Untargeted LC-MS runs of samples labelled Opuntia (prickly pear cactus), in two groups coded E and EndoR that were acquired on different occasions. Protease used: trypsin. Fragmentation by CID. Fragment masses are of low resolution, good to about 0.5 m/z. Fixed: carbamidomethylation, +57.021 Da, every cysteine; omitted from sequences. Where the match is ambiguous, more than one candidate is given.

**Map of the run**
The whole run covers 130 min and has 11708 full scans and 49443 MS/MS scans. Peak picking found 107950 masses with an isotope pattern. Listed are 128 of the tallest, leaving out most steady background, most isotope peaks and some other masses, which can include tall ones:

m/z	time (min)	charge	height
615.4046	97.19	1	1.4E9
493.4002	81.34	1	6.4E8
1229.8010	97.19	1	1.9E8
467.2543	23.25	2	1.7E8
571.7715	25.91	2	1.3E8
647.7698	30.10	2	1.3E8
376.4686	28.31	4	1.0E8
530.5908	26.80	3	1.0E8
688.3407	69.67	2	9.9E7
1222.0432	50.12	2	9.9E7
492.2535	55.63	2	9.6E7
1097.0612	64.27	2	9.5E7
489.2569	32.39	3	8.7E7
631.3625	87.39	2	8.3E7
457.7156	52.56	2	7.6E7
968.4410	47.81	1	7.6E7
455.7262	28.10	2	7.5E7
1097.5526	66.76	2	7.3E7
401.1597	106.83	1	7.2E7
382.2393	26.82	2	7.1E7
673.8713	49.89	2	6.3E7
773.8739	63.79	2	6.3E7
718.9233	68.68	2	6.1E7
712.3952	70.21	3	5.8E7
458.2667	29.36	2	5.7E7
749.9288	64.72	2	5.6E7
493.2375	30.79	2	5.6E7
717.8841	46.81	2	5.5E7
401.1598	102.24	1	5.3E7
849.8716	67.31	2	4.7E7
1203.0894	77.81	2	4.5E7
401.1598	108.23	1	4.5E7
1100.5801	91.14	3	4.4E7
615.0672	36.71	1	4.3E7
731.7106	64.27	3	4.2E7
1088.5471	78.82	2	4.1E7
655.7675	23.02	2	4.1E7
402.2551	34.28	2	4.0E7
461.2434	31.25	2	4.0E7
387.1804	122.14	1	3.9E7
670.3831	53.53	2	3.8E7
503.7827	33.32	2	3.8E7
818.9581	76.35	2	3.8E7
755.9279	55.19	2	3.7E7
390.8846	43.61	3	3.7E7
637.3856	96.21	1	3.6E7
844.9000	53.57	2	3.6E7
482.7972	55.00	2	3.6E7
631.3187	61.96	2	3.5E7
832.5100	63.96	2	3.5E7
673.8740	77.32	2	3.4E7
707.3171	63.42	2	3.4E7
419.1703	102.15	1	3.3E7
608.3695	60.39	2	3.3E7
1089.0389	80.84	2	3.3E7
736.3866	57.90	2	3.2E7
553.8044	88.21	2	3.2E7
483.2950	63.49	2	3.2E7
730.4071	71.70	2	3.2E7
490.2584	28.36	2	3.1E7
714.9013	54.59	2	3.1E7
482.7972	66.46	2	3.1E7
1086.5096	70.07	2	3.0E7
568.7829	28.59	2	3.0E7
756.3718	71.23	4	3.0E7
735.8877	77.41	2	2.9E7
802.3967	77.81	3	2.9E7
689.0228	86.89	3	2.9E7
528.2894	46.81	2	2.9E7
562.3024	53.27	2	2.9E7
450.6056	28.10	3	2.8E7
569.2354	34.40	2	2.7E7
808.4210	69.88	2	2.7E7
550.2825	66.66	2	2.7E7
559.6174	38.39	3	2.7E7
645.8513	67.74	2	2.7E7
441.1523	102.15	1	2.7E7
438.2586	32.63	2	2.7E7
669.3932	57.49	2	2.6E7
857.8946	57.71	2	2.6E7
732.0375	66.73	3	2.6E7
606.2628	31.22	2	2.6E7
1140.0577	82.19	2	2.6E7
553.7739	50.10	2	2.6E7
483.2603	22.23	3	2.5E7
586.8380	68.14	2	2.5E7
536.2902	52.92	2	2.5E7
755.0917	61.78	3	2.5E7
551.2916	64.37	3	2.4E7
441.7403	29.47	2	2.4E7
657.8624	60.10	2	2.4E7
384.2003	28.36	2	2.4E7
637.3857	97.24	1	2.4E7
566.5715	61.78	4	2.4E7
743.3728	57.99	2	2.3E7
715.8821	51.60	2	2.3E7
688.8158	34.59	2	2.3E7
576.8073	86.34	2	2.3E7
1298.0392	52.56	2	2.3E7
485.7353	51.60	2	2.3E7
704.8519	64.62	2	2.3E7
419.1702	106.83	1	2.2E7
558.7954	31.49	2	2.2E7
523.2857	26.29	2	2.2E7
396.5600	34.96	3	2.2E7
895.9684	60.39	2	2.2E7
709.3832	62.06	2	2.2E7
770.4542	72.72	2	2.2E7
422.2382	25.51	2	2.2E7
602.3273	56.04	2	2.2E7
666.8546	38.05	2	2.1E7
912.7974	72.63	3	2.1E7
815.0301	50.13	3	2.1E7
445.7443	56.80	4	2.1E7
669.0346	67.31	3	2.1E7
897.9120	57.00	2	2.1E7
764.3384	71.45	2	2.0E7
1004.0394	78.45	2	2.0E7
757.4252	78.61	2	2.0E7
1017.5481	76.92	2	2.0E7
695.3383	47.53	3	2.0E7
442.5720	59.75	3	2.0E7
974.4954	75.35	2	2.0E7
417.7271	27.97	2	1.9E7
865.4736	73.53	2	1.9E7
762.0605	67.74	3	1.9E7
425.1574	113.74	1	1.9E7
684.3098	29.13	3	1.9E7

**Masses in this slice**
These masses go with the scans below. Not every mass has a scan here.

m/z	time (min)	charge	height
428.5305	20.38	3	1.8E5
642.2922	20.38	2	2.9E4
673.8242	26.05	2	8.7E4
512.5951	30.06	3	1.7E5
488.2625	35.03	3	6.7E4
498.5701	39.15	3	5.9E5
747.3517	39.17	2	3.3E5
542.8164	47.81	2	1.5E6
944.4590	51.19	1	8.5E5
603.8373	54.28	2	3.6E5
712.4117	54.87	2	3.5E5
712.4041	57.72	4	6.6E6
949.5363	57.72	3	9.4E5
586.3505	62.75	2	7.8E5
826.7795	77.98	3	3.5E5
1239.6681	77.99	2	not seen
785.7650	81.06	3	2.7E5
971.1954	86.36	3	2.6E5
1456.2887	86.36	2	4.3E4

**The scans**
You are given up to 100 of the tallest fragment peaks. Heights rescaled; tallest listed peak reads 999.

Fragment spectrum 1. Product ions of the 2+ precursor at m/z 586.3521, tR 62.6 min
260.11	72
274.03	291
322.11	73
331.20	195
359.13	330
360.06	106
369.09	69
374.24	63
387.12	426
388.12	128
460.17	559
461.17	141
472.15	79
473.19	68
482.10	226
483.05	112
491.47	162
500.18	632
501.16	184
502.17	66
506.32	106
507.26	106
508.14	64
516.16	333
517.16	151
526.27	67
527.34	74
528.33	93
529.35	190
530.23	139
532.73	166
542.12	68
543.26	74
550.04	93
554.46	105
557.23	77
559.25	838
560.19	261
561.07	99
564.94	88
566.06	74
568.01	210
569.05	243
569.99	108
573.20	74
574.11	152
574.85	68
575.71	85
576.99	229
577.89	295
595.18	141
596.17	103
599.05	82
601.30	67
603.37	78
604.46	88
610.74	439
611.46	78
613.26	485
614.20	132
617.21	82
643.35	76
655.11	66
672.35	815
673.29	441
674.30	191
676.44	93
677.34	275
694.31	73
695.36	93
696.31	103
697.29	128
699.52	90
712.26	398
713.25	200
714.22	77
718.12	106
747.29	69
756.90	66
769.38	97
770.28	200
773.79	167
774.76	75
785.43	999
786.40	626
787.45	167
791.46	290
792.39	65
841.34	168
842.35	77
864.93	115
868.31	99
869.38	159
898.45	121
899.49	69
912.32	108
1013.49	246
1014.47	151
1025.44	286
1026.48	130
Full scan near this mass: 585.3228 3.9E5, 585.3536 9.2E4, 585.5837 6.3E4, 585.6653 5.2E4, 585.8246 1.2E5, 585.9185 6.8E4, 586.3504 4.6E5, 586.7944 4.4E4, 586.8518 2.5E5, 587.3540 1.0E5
Putative peptide: SADIILVEALK
Conf.: 99%
Matched peaks: 260.11: y(2)+ | 331.20: y(3)+ | 460.17: y(4)+ | 559.25: y(5)+ | 672.35: y(6)+ | 785.43: y(7)+ | 898.45: y(8)+ | 1013.49: y(9)+ | 274.03: b(3)+ | 387.12: b(4)+ | 500.18: b(5)+ | 613.26: b(6)+ | 712.26: b(7)+ | 841.34: b(8)+ | 912.32: b(9)+ | 1025.44: b(10)+ | 369.09: b(4)-H2O+ | 694.31: b(7)-H2O+ | 359.13: a(4)+ | 472.15: a(5)+ | 388.12: b(4)+ 13C | 461.17: y(4)+ 13C | 501.16: b(5)+ 13C | 560.19: y(5)+ 13C | 614.20: b(6)+ 13C | 673.29: y(6)+ 13C | 713.25: b(7)+ 13C | 786.40: y(7)+ 13C | 842.35: b(8)+ 13C | 899.49: y(8)+ 13C | 1014.47: y(9)+ 13C | 1026.48: b(10)+ 13C

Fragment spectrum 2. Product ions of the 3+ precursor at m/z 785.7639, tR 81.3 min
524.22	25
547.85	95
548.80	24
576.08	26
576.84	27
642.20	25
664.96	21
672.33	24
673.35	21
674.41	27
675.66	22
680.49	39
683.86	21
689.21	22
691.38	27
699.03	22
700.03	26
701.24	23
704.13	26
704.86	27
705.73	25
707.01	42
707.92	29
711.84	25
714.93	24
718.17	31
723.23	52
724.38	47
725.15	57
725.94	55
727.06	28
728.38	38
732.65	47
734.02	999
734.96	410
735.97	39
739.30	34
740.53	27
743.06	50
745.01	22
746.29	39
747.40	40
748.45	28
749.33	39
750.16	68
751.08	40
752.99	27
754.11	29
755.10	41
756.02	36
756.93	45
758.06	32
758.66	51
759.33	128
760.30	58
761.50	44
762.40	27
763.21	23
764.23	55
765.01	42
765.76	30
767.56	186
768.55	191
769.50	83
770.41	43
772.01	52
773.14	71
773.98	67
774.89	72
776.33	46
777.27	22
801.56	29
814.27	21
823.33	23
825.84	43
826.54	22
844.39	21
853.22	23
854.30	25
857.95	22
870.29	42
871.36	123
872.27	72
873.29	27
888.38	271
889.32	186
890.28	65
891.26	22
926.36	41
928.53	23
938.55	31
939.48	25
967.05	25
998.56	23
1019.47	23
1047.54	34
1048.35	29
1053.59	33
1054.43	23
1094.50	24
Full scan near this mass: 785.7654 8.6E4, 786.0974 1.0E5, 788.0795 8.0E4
Putative peptide: none found

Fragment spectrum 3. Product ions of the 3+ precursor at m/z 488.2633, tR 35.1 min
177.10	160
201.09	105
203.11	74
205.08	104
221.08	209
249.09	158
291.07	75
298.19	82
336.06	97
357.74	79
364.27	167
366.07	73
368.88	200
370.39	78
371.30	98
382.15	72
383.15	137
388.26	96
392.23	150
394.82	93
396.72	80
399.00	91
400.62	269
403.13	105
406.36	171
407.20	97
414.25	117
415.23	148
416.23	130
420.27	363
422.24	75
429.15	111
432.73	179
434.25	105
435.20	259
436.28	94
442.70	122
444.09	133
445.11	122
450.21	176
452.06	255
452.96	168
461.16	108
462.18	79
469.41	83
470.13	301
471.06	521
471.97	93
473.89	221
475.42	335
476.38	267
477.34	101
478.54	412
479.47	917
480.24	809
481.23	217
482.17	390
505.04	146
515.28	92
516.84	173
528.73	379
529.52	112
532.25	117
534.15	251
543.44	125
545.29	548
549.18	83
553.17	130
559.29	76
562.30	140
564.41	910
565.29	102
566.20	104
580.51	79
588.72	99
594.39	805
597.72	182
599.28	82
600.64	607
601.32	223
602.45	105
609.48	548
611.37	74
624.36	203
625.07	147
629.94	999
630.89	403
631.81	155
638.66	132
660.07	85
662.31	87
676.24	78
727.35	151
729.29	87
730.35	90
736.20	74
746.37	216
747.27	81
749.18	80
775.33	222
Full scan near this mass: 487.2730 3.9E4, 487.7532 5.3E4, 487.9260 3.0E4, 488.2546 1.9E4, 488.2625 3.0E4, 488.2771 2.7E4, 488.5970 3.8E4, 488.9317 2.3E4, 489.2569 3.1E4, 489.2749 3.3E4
Putative peptide: no reliable match

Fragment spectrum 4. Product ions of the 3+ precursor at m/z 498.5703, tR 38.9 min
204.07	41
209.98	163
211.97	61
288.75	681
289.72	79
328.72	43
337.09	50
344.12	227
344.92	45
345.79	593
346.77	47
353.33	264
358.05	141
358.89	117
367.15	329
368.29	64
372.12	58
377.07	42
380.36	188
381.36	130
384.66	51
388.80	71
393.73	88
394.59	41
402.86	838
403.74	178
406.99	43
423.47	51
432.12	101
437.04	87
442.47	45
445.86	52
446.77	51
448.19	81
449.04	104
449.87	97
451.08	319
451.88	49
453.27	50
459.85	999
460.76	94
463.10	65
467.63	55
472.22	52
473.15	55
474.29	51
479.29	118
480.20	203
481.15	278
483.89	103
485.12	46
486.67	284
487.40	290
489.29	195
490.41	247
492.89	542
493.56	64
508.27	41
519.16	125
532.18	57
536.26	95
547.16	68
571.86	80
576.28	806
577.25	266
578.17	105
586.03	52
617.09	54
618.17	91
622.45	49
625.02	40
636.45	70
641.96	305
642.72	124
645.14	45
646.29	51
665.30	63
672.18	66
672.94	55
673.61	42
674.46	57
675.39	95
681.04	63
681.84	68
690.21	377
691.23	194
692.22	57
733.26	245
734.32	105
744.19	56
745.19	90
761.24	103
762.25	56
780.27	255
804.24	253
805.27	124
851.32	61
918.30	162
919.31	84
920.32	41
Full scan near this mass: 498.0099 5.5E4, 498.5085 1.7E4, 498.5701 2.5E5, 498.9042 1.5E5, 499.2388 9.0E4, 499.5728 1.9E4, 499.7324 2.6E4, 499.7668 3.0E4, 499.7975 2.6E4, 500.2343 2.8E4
Putative peptide: RFQDWANPGSMGK
Conf.: 99%
Matched peaks: 204.07: y(2)+ | 479.29: y(5)+ | 576.28: y(6)+ | 288.75: y(6)++ | 690.21: y(7)+ | 345.79: y(7)++ | 761.24: y(8)+ | 432.12: b(3)+ | 547.16: b(4)+ | 733.26: b(5)+ | 367.15: b(5)++ | 804.24: b(6)+ | 402.86: b(6)++ | 918.30: b(7)+ | 459.85: b(7)++ | 393.73: b(6)-H2O++ | 492.89: prec-H2O+++ | 577.25: y(6)+ 13C | 691.23: y(7)+ 13C | 734.32: b(5)+ 13C | 762.25: y(8)+ 13C | 805.27: b(6)+ 13C | 919.31: b(7)+ 13C

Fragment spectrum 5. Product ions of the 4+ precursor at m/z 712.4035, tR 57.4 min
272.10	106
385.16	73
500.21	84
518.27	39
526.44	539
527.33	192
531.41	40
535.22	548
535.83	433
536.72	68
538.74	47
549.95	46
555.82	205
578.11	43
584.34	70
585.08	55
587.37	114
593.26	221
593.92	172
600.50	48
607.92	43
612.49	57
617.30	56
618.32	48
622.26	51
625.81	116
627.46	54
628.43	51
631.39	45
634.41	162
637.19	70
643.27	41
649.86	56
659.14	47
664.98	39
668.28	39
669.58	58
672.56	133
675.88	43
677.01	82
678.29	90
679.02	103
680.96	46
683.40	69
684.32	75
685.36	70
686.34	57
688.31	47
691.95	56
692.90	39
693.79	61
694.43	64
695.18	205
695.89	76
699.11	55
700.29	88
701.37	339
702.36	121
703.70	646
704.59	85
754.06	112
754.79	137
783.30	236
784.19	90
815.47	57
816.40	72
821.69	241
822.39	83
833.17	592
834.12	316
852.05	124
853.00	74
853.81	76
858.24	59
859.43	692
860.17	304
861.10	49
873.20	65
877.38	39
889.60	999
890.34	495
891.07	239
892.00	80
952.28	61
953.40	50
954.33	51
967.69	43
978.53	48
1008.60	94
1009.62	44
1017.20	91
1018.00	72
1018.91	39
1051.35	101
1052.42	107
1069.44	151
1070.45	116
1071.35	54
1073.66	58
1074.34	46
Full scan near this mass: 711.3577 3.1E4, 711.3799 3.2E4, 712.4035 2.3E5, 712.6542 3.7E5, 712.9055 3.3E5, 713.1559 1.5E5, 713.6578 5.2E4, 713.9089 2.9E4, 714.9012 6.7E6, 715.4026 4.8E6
Putative peptide: FKPKPIPIGPPPPPSGGLPGTLNSDLPR
Conf.: 99%
Matched peaks: 272.10: y(2)+ | 385.16: y(3)+ | 500.21: y(4)+ | 587.37: y(5)+ | 701.37: y(6)+ | 1069.44: y(10)+ | 535.22: y(10)++ | 978.53: b(9)+ | 833.17: b(17)++ | 555.82: b(17)+++ | 889.60: b(18)++ | 625.81: b(19)+++ | 1017.20: b(21)++ | 783.30: b(24)+++ | 821.69: b(25)+++ | 859.43: b(26)+++ | 702.36: y(6)+ 13C | 1070.45: y(10)+ 13C

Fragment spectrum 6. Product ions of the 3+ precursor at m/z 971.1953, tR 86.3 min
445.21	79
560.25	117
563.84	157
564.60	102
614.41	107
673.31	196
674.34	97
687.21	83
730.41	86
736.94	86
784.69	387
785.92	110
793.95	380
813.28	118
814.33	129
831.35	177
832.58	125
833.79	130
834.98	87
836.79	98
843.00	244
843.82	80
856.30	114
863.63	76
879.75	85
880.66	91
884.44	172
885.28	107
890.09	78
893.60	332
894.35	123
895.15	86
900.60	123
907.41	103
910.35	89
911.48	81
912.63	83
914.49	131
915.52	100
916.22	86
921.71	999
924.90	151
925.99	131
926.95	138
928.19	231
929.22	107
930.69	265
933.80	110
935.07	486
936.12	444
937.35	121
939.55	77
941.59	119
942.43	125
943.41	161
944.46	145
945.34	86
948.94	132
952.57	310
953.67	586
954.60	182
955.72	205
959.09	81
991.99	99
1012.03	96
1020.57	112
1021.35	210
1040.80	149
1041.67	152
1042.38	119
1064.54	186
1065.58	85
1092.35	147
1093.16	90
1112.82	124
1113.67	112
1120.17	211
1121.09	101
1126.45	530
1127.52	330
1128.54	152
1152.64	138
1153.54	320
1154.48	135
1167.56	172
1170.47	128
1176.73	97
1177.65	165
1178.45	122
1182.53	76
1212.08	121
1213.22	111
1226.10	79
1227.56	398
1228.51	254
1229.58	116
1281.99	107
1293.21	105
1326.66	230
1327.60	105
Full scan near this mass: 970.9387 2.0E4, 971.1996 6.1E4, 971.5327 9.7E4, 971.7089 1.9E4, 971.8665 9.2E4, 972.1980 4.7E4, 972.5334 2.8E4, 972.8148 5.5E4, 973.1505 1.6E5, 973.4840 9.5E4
Putative peptide: FLEGIIGTPQITDSIVTPENVEILGQK
Conf.: 90%
Matched peaks: 445.21: y(4)+ | 1126.45: y(10)+ | 1227.56: y(11)+ | 1326.66: y(12)+ | 1120.17: y(21)++ | 1176.73: y(22)++ | 560.25: b(5)+ | 673.31: b(6)+ | 730.41: b(7)+ | 831.35: b(8)+ | 736.94: b(14)++ | 843.00: b(16)++ | 893.60: b(17)++ | 1177.65: b(22)++ | 863.63: y(16)-NH3++ | 674.34: b(6)+ 13C | 1127.52: y(10)+ 13C | 1228.51: y(11)+ 13C | 1327.60: y(12)+ 13C

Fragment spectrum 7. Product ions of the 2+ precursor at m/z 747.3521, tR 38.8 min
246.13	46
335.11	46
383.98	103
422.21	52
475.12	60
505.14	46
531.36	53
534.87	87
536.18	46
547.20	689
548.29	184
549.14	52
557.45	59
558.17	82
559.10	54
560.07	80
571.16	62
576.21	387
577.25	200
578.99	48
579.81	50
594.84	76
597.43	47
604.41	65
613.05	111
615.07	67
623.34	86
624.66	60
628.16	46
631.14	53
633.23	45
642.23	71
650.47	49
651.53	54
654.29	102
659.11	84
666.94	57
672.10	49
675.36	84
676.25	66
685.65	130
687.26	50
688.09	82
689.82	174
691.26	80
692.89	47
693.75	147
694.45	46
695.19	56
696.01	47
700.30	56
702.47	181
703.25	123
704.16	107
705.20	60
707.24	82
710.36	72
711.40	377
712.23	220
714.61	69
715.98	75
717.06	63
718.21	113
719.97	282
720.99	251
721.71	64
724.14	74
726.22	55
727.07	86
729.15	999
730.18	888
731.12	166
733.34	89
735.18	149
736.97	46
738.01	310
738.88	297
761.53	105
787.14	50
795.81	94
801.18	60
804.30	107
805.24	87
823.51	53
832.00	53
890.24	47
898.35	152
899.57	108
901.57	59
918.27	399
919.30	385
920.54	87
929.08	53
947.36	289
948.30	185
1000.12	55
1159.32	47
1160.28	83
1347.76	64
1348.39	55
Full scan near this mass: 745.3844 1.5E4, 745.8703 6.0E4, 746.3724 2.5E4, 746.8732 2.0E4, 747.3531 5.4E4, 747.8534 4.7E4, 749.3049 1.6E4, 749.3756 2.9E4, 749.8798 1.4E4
The same neutral mass as scan 4, at another charge and at about the same time. The peaks in common include that scan's b(4)+, b(5)+, b(6)+, b(7)+, y(6)+ and y(8)+.
Putative peptide: RFQDWANPGSMGK
Conf.: 99%
Matched peaks: 335.11: y(3)+ | 422.21: y(4)+ | 576.21: y(6)+ | 761.53: y(8)+ | 947.36: y(9)+ | 547.20: b(4)+ | 733.34: b(5)+ | 804.30: b(6)+ | 918.27: b(7)+ | 1159.32: b(10)+ | 558.17: y(6)-H2O+ | 738.01: prec-H2O++ | 548.29: b(4)+ 13C | 948.30: y(9)+ 13C

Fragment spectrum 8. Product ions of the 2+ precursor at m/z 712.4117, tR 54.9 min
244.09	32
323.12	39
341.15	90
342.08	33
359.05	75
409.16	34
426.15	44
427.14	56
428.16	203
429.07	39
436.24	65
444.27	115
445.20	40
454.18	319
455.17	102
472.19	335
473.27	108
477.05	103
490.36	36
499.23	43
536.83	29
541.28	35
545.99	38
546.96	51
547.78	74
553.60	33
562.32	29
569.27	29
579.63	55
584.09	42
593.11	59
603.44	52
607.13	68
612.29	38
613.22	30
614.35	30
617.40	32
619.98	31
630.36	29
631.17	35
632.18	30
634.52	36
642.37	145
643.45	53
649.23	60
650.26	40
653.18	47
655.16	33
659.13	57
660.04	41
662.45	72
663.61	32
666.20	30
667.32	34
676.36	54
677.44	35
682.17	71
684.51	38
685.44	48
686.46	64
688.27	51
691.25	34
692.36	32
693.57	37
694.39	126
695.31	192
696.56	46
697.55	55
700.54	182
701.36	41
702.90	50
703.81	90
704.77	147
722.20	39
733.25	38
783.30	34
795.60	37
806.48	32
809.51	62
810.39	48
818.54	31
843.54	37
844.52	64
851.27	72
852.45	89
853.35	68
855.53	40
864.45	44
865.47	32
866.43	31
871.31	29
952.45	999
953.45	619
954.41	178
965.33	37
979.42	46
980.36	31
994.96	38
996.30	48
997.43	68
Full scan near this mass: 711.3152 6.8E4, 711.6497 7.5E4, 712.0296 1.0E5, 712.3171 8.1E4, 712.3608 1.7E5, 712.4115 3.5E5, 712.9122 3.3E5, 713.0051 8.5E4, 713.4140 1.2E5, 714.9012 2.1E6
Putative peptide: LSGTIPPSLSNLPK
Conf.: 98%
Matched peaks: 244.09: y(2)+ | 428.16: y(8)++ | 952.45: y(9)+ | 477.05: y(9)++ | 359.05: b(4)+ | 472.19: b(5)+ | 569.27: b(6)+ | 341.15: b(4)-H2O+ | 454.18: b(5)-H2O+ | 444.27: a(5)+ | 455.17: b(5)-H2O+ 13C | 473.27: b(5)+ 13C

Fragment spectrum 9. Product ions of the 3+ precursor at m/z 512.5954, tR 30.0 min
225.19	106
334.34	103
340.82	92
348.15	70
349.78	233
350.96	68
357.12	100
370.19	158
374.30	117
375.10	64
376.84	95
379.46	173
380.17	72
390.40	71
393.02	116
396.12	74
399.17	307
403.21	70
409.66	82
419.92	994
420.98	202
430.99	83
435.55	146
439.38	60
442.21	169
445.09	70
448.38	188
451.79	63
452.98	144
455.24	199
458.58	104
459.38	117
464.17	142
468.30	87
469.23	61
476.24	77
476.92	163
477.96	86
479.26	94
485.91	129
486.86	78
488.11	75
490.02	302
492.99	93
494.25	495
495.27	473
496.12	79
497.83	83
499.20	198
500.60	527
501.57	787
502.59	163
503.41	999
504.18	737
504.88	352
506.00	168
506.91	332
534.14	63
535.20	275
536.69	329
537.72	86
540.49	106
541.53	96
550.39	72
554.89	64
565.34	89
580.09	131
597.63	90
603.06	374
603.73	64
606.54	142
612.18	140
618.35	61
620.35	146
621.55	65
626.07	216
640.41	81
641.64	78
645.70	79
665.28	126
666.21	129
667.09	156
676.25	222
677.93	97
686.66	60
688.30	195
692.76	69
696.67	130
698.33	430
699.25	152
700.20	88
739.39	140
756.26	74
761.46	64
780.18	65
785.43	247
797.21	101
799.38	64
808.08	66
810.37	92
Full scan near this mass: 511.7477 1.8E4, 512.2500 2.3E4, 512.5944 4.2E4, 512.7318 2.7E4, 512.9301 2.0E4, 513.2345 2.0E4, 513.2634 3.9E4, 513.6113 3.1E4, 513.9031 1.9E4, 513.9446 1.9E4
Putative peptide: RPGDAEIVYASTEK
Conf.: 98%
Matched peaks: 464.17: y(4)+ | 535.20: y(5)+ | 698.33: y(6)+ | 797.21: y(7)+ | 399.17: y(7)++ | 739.39: b(7)+ | 370.19: b(7)++ | 419.92: b(8)++ | 501.57: b(9)++ | 536.69: b(10)++ | 506.91: prec-H2O+++ | 699.25: y(6)+ 13C

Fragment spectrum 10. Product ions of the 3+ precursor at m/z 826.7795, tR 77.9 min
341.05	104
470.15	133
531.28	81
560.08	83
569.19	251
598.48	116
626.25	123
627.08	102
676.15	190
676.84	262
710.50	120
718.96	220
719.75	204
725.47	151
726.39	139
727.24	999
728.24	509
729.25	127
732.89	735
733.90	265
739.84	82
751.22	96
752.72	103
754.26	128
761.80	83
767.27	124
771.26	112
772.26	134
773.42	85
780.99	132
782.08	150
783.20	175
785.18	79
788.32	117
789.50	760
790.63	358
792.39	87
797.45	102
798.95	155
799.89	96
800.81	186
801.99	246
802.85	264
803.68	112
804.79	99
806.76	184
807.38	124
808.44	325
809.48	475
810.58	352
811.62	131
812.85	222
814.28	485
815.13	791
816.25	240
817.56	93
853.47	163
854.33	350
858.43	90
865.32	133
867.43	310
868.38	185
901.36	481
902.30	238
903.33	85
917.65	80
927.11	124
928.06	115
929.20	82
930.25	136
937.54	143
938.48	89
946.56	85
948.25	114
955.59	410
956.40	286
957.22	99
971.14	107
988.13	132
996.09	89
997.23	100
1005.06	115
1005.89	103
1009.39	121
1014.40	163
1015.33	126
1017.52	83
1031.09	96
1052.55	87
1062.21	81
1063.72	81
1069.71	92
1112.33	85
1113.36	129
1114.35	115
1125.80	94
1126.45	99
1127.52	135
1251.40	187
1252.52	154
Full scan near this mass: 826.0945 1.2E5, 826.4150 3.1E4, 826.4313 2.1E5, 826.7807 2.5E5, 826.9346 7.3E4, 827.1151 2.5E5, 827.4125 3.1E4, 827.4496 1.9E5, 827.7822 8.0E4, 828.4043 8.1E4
Putative peptide: NILEVGPENASQVILSSPVLNER
Conf.: 99%
Matched peaks: 531.28: y(4)+ | 727.24: y(6)+ | 814.28: y(7)+ | 901.36: y(8)+ | 1014.40: y(9)+ | 1127.52: y(10)+ | 927.11: y(17)++ | 955.59: y(18)++ | 1005.06: y(19)++ | 1069.71: y(20)++ | 341.05: b(3)+ | 470.15: b(4)+ | 569.19: b(5)+ | 626.25: b(6)+ | 732.89: b(14)++ | 789.50: b(15)++ | 1031.09: b(20)++ | 867.43: b(17)-H2O++ | 728.24: y(6)+ 13C | 902.30: y(8)+ 13C | 1015.33: y(9)+ 13C

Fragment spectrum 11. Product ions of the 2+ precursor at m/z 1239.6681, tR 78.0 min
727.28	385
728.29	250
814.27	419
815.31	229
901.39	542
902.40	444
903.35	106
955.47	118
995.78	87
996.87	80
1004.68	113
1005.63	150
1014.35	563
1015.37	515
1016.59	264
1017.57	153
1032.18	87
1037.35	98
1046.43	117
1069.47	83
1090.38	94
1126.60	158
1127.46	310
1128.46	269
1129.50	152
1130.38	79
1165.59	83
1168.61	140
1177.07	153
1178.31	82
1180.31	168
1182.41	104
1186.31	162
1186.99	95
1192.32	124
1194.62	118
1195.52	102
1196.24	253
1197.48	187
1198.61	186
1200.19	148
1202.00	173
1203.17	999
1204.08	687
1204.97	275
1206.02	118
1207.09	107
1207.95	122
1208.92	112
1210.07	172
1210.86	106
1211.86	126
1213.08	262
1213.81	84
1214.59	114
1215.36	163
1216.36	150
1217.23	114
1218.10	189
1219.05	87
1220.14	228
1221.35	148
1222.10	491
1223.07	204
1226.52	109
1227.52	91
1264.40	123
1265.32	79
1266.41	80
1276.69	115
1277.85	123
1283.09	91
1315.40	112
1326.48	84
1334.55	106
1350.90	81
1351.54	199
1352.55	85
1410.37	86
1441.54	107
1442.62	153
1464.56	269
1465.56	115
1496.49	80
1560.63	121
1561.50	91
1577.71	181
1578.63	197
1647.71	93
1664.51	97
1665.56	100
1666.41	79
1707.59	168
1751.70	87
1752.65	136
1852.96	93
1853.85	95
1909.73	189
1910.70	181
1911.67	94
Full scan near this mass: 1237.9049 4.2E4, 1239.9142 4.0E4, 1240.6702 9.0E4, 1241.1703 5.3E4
Same neutral mass as scan 10, in a different charge state and at about the same time. Recurring here: that scan's y(6)+, y(7)+, y(8)+, y(9)+, y(10)+, y(18)++ and y(20)++.
Putative peptide: NILEVGPENASQVILSSPVLNER
Conf.: 99%
Matched peaks: 727.28: y(6)+ | 814.27: y(7)+ | 901.39: y(8)+ | 1014.35: y(9)+ | 1127.46: y(10)+ | 1226.52: y(11)+ | 1441.54: y(13)+ | 1852.96: y(17)+ | 1909.73: y(18)+ | 955.47: y(18)++ | 1069.47: y(20)++ | 1037.35: b(10)+ | 1351.54: b(13)+ | 1464.56: b(14)+ | 1577.71: b(15)+ | 1751.70: b(17)+ | 1560.63: b(15)-NH3+ | 1647.71: b(16)-NH3+ | 815.31: y(7)+ 13C | 1128.46: y(10)+ 13C | 1227.52: y(11)+ 13C | 1352.55: b(13)+ 13C | 1465.56: b(14)+ 13C | 1561.50: b(15)-NH3+ 13C | 1578.63: b(15)+ 13C | 1853.85: y(17)+ 13C | 1910.70: y(18)+ 13C

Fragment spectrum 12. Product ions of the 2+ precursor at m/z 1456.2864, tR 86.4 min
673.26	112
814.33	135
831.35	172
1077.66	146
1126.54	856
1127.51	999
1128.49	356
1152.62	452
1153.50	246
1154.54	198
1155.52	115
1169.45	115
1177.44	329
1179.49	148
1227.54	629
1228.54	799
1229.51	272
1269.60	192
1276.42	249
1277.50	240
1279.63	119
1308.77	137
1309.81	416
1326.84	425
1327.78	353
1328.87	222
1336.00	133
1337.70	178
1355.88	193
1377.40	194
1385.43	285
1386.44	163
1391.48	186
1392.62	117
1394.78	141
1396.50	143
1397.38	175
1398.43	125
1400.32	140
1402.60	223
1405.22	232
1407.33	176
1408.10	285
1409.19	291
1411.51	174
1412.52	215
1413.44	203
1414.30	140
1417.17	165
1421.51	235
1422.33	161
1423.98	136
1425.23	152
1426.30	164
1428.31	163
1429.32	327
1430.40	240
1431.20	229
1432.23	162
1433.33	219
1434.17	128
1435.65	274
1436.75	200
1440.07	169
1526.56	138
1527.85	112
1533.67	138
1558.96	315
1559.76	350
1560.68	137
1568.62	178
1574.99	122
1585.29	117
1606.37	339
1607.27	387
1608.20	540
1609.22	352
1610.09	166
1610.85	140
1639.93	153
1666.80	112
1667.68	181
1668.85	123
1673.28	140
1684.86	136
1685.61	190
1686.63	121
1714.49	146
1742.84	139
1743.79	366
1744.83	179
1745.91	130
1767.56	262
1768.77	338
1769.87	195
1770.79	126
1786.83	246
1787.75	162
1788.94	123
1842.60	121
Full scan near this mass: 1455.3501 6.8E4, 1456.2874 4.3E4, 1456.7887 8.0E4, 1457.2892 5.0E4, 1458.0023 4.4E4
Same neutral mass as scan 6, in a different charge state and at about the same time. The peaks in common include scan 6's b(6)+, b(8)+, y(10)+, y(11)+ and y(12)+.
Putative peptide: FLEGIIGTPQITDSIVTPENVEILGQK
Conf.: 90%
Matched peaks: 1126.54: y(10)+ | 1227.54: y(11)+ | 1326.84: y(12)+ | 1742.84: y(16)+ | 673.26: b(6)+ | 831.35: b(8)+ | 1169.45: b(11)+ | 1684.86: b(16)+ | 1152.62: b(11)-NH3+ | 1666.80: b(16)-H2O+ | 1153.50: b(11)-NH3+ 13C | 1327.78: y(12)+ 13C

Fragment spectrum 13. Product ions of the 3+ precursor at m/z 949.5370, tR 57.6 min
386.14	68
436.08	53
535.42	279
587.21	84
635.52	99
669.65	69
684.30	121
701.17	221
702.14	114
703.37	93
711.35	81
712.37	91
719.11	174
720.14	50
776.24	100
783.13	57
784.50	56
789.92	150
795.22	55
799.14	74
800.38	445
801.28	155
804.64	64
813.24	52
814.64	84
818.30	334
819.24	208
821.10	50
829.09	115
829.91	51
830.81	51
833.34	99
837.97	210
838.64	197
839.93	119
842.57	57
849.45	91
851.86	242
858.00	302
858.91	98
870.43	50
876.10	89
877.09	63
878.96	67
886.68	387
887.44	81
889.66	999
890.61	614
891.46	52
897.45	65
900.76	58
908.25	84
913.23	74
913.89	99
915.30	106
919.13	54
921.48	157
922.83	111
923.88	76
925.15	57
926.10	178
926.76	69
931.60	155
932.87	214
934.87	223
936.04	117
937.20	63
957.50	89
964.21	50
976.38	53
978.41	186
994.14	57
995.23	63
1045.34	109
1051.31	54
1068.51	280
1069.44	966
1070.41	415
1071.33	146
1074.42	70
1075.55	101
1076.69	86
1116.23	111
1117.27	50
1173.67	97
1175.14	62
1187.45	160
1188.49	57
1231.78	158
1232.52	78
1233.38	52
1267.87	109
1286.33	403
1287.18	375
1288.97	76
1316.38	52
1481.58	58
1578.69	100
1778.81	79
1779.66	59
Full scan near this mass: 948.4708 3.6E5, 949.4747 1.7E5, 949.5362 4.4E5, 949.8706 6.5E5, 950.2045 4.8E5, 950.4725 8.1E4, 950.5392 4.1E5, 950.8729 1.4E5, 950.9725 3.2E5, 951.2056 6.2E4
The same neutral mass as scan 5, at another charge and at about the same time. The peaks in common include that scan's b(9)+, b(17)++, b(18)++, y(5)+, y(6)+, y(10)+ and y(10)++.
Putative peptide: FKPKPIPIGPPPPPSGGLPGTLNSDLPR
Conf.: 99%
Matched peaks: 587.21: y(5)+ | 701.17: y(6)+ | 915.30: y(8)+ | 1069.44: y(10)+ | 535.42: y(10)++ | 837.97: y(17)++ | 886.68: y(18)++ | 934.87: y(19)++ | 1068.51: y(22)++ | 1173.67: y(24)++ | 1286.33: y(26)++ | 858.00: y(26)+++ | 711.35: b(6)+ | 921.48: b(8)+ | 978.41: b(9)+ | 1075.55: b(10)+ | 635.52: b(12)++ | 776.24: b(15)++ | 804.64: b(16)++ | 833.34: b(17)++ | 889.66: b(18)++ | 1231.78: b(25)++ | 897.45: y(8)-H2O+ | 926.10: y(19)-H2O++ | 1116.23: y(23)-H2O++ | 957.50: b(20)-H2O++ | 684.30: y(6)-NH3+ or b(13)++ | 702.14: y(6)+ 13C | 1070.41: y(10)+ 13C | 1076.69: b(10)+ 13C

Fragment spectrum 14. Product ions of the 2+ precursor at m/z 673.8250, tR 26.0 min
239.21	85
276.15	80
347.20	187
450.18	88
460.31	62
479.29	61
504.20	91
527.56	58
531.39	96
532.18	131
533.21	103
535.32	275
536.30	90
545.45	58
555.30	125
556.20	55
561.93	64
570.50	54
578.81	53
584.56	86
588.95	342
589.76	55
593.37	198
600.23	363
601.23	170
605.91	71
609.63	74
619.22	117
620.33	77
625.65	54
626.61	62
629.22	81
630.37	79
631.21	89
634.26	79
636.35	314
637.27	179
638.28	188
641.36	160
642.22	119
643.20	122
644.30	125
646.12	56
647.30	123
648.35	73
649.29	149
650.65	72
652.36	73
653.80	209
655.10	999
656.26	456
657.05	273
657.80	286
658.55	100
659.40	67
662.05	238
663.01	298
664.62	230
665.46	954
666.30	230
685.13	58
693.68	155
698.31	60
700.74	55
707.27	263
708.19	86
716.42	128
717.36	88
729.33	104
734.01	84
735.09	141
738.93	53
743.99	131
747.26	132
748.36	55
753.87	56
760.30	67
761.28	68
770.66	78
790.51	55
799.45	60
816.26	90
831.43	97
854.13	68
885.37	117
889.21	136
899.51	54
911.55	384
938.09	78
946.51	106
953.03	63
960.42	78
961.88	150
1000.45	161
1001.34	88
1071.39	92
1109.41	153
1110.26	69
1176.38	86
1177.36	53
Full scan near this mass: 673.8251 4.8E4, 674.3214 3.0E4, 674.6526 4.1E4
Putative peptide: AVSEEDGQALAEK
Conf.: 99%
Matched peaks: 276.15: y(2)+ | 347.20: y(3)+ | 460.31: y(4)+ | 531.39: y(5)+ | 716.42: y(7)+ | 831.43: y(8)+ | 960.42: y(9)+ | 545.45: y(10)++ | 1176.38: y(11)+ | 588.95: y(11)++ | 638.28: y(12)++ | 631.21: b(6)+ | 816.26: b(8)+ | 1000.45: b(10)+ | 1071.39: b(11)+ | 641.36: y(6)-H2O+ | 698.31: y(7)-H2O+ | 799.45: b(8)-NH3+ | 1001.34: b(10)+ 13C | 1177.36: y(11)+ 13C

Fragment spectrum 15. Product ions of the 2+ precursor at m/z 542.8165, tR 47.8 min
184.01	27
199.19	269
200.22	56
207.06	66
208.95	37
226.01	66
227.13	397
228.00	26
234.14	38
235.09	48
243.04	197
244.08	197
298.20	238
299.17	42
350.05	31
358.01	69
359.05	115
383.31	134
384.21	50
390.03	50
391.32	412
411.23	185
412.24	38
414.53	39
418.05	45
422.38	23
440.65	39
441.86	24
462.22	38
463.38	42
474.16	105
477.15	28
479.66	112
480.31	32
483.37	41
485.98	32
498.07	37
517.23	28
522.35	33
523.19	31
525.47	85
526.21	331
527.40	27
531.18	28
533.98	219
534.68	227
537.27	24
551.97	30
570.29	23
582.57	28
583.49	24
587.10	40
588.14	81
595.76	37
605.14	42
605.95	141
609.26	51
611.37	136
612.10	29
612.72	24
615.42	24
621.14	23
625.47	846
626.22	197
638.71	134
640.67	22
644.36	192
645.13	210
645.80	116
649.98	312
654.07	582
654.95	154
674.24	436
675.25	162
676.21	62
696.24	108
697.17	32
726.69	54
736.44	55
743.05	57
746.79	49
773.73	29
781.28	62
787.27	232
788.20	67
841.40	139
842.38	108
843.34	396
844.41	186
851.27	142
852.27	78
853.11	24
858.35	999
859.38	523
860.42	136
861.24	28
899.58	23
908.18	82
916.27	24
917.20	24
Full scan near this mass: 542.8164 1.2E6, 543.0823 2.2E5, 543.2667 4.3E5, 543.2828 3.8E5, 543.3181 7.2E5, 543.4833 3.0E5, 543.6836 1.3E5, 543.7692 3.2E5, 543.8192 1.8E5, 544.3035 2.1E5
Putative peptide: IIAISLDDPK
Conf.: 99%
Matched peaks: 244.08: y(2)+ | 359.05: y(3)+ | 474.16: y(4)+ | 674.24: y(6)+ | 787.27: y(7)+ | 858.35: y(8)+ | 227.13: b(2)+ | 298.20: b(3)+ | 411.23: b(4)+ | 611.37: b(6)+ | 841.40: b(8)+ | 480.31: b(5)-H2O+ | 199.19: a(2)+ | 383.31: a(4)+ | 533.98: prec-H2O++ | 412.24: b(4)+ 13C | 675.25: y(6)+ 13C | 788.20: y(7)+ 13C | 859.38: y(8)+ 13C

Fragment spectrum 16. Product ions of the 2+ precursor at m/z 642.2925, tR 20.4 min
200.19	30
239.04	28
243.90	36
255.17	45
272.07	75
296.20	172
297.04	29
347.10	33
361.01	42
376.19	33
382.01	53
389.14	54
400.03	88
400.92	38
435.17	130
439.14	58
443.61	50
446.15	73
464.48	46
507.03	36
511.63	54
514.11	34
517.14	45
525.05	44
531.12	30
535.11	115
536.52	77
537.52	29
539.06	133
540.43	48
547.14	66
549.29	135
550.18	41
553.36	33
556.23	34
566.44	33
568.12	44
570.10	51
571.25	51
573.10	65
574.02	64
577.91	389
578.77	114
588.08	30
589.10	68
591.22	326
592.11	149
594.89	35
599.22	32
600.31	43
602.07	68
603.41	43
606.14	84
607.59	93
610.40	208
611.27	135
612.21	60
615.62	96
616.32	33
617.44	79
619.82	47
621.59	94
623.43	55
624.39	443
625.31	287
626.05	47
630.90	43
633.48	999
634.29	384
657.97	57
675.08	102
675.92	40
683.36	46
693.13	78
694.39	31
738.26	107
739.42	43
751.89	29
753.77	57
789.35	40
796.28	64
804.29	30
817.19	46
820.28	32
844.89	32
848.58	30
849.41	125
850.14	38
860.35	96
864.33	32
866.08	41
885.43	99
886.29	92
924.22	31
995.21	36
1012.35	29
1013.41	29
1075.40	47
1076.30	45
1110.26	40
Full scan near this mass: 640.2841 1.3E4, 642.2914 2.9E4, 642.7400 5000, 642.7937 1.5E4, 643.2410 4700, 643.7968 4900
Putative peptide: EGGYGGGDRYPR
Conf.: 99%
Matched peaks: 272.07: y(2)+ | 435.17: y(3)+ | 591.22: y(4)+ | 820.28: y(7)+ | 549.29: y(10)++ | 243.90: b(3)+ | 693.13: b(8)+ | 849.41: b(9)+ | 1012.35: b(10)+ | 860.35: y(8)-NH3+ | 389.14: b(4)-H2O+ | 446.15: b(5)-H2O+ | 675.08: b(8)-H2O+ | 577.91: y(11)++ or b(7)+ | 633.48: prec-H2O++ | 592.11: y(4)+ 13C | 675.92: b(8)-H2O+ 13C

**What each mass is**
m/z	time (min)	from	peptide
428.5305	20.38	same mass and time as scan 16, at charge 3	EGGYGGGDRYPR
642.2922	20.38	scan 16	EGGYGGGDRYPR
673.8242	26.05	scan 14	AVSEEDGQALAEK
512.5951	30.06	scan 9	RPGDAEIVYASTEK
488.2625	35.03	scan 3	unassigned
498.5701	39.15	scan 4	RFQDWANPGSMGK
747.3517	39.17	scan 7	RFQDWANPGSMGK
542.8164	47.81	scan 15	IIAISLDDPK
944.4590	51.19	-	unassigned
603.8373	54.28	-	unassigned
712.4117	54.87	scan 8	LSGTIPPSLSNLPK
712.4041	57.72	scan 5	FKPKPIPIGPPPPPSGGLPGTLNSDLPR
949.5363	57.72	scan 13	FKPKPIPIGPPPPPSGGLPGTLNSDLPR
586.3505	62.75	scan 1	SADIILVEALK
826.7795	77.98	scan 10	NILEVGPENASQVILSSPVLNER
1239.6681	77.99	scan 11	NILEVGPENASQVILSSPVLNER
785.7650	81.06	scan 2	unassigned
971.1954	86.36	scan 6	FLEGIIGTPQITDSIVTPENVEILGQK
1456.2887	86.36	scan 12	FLEGIIGTPQITDSIVTPENVEILGQK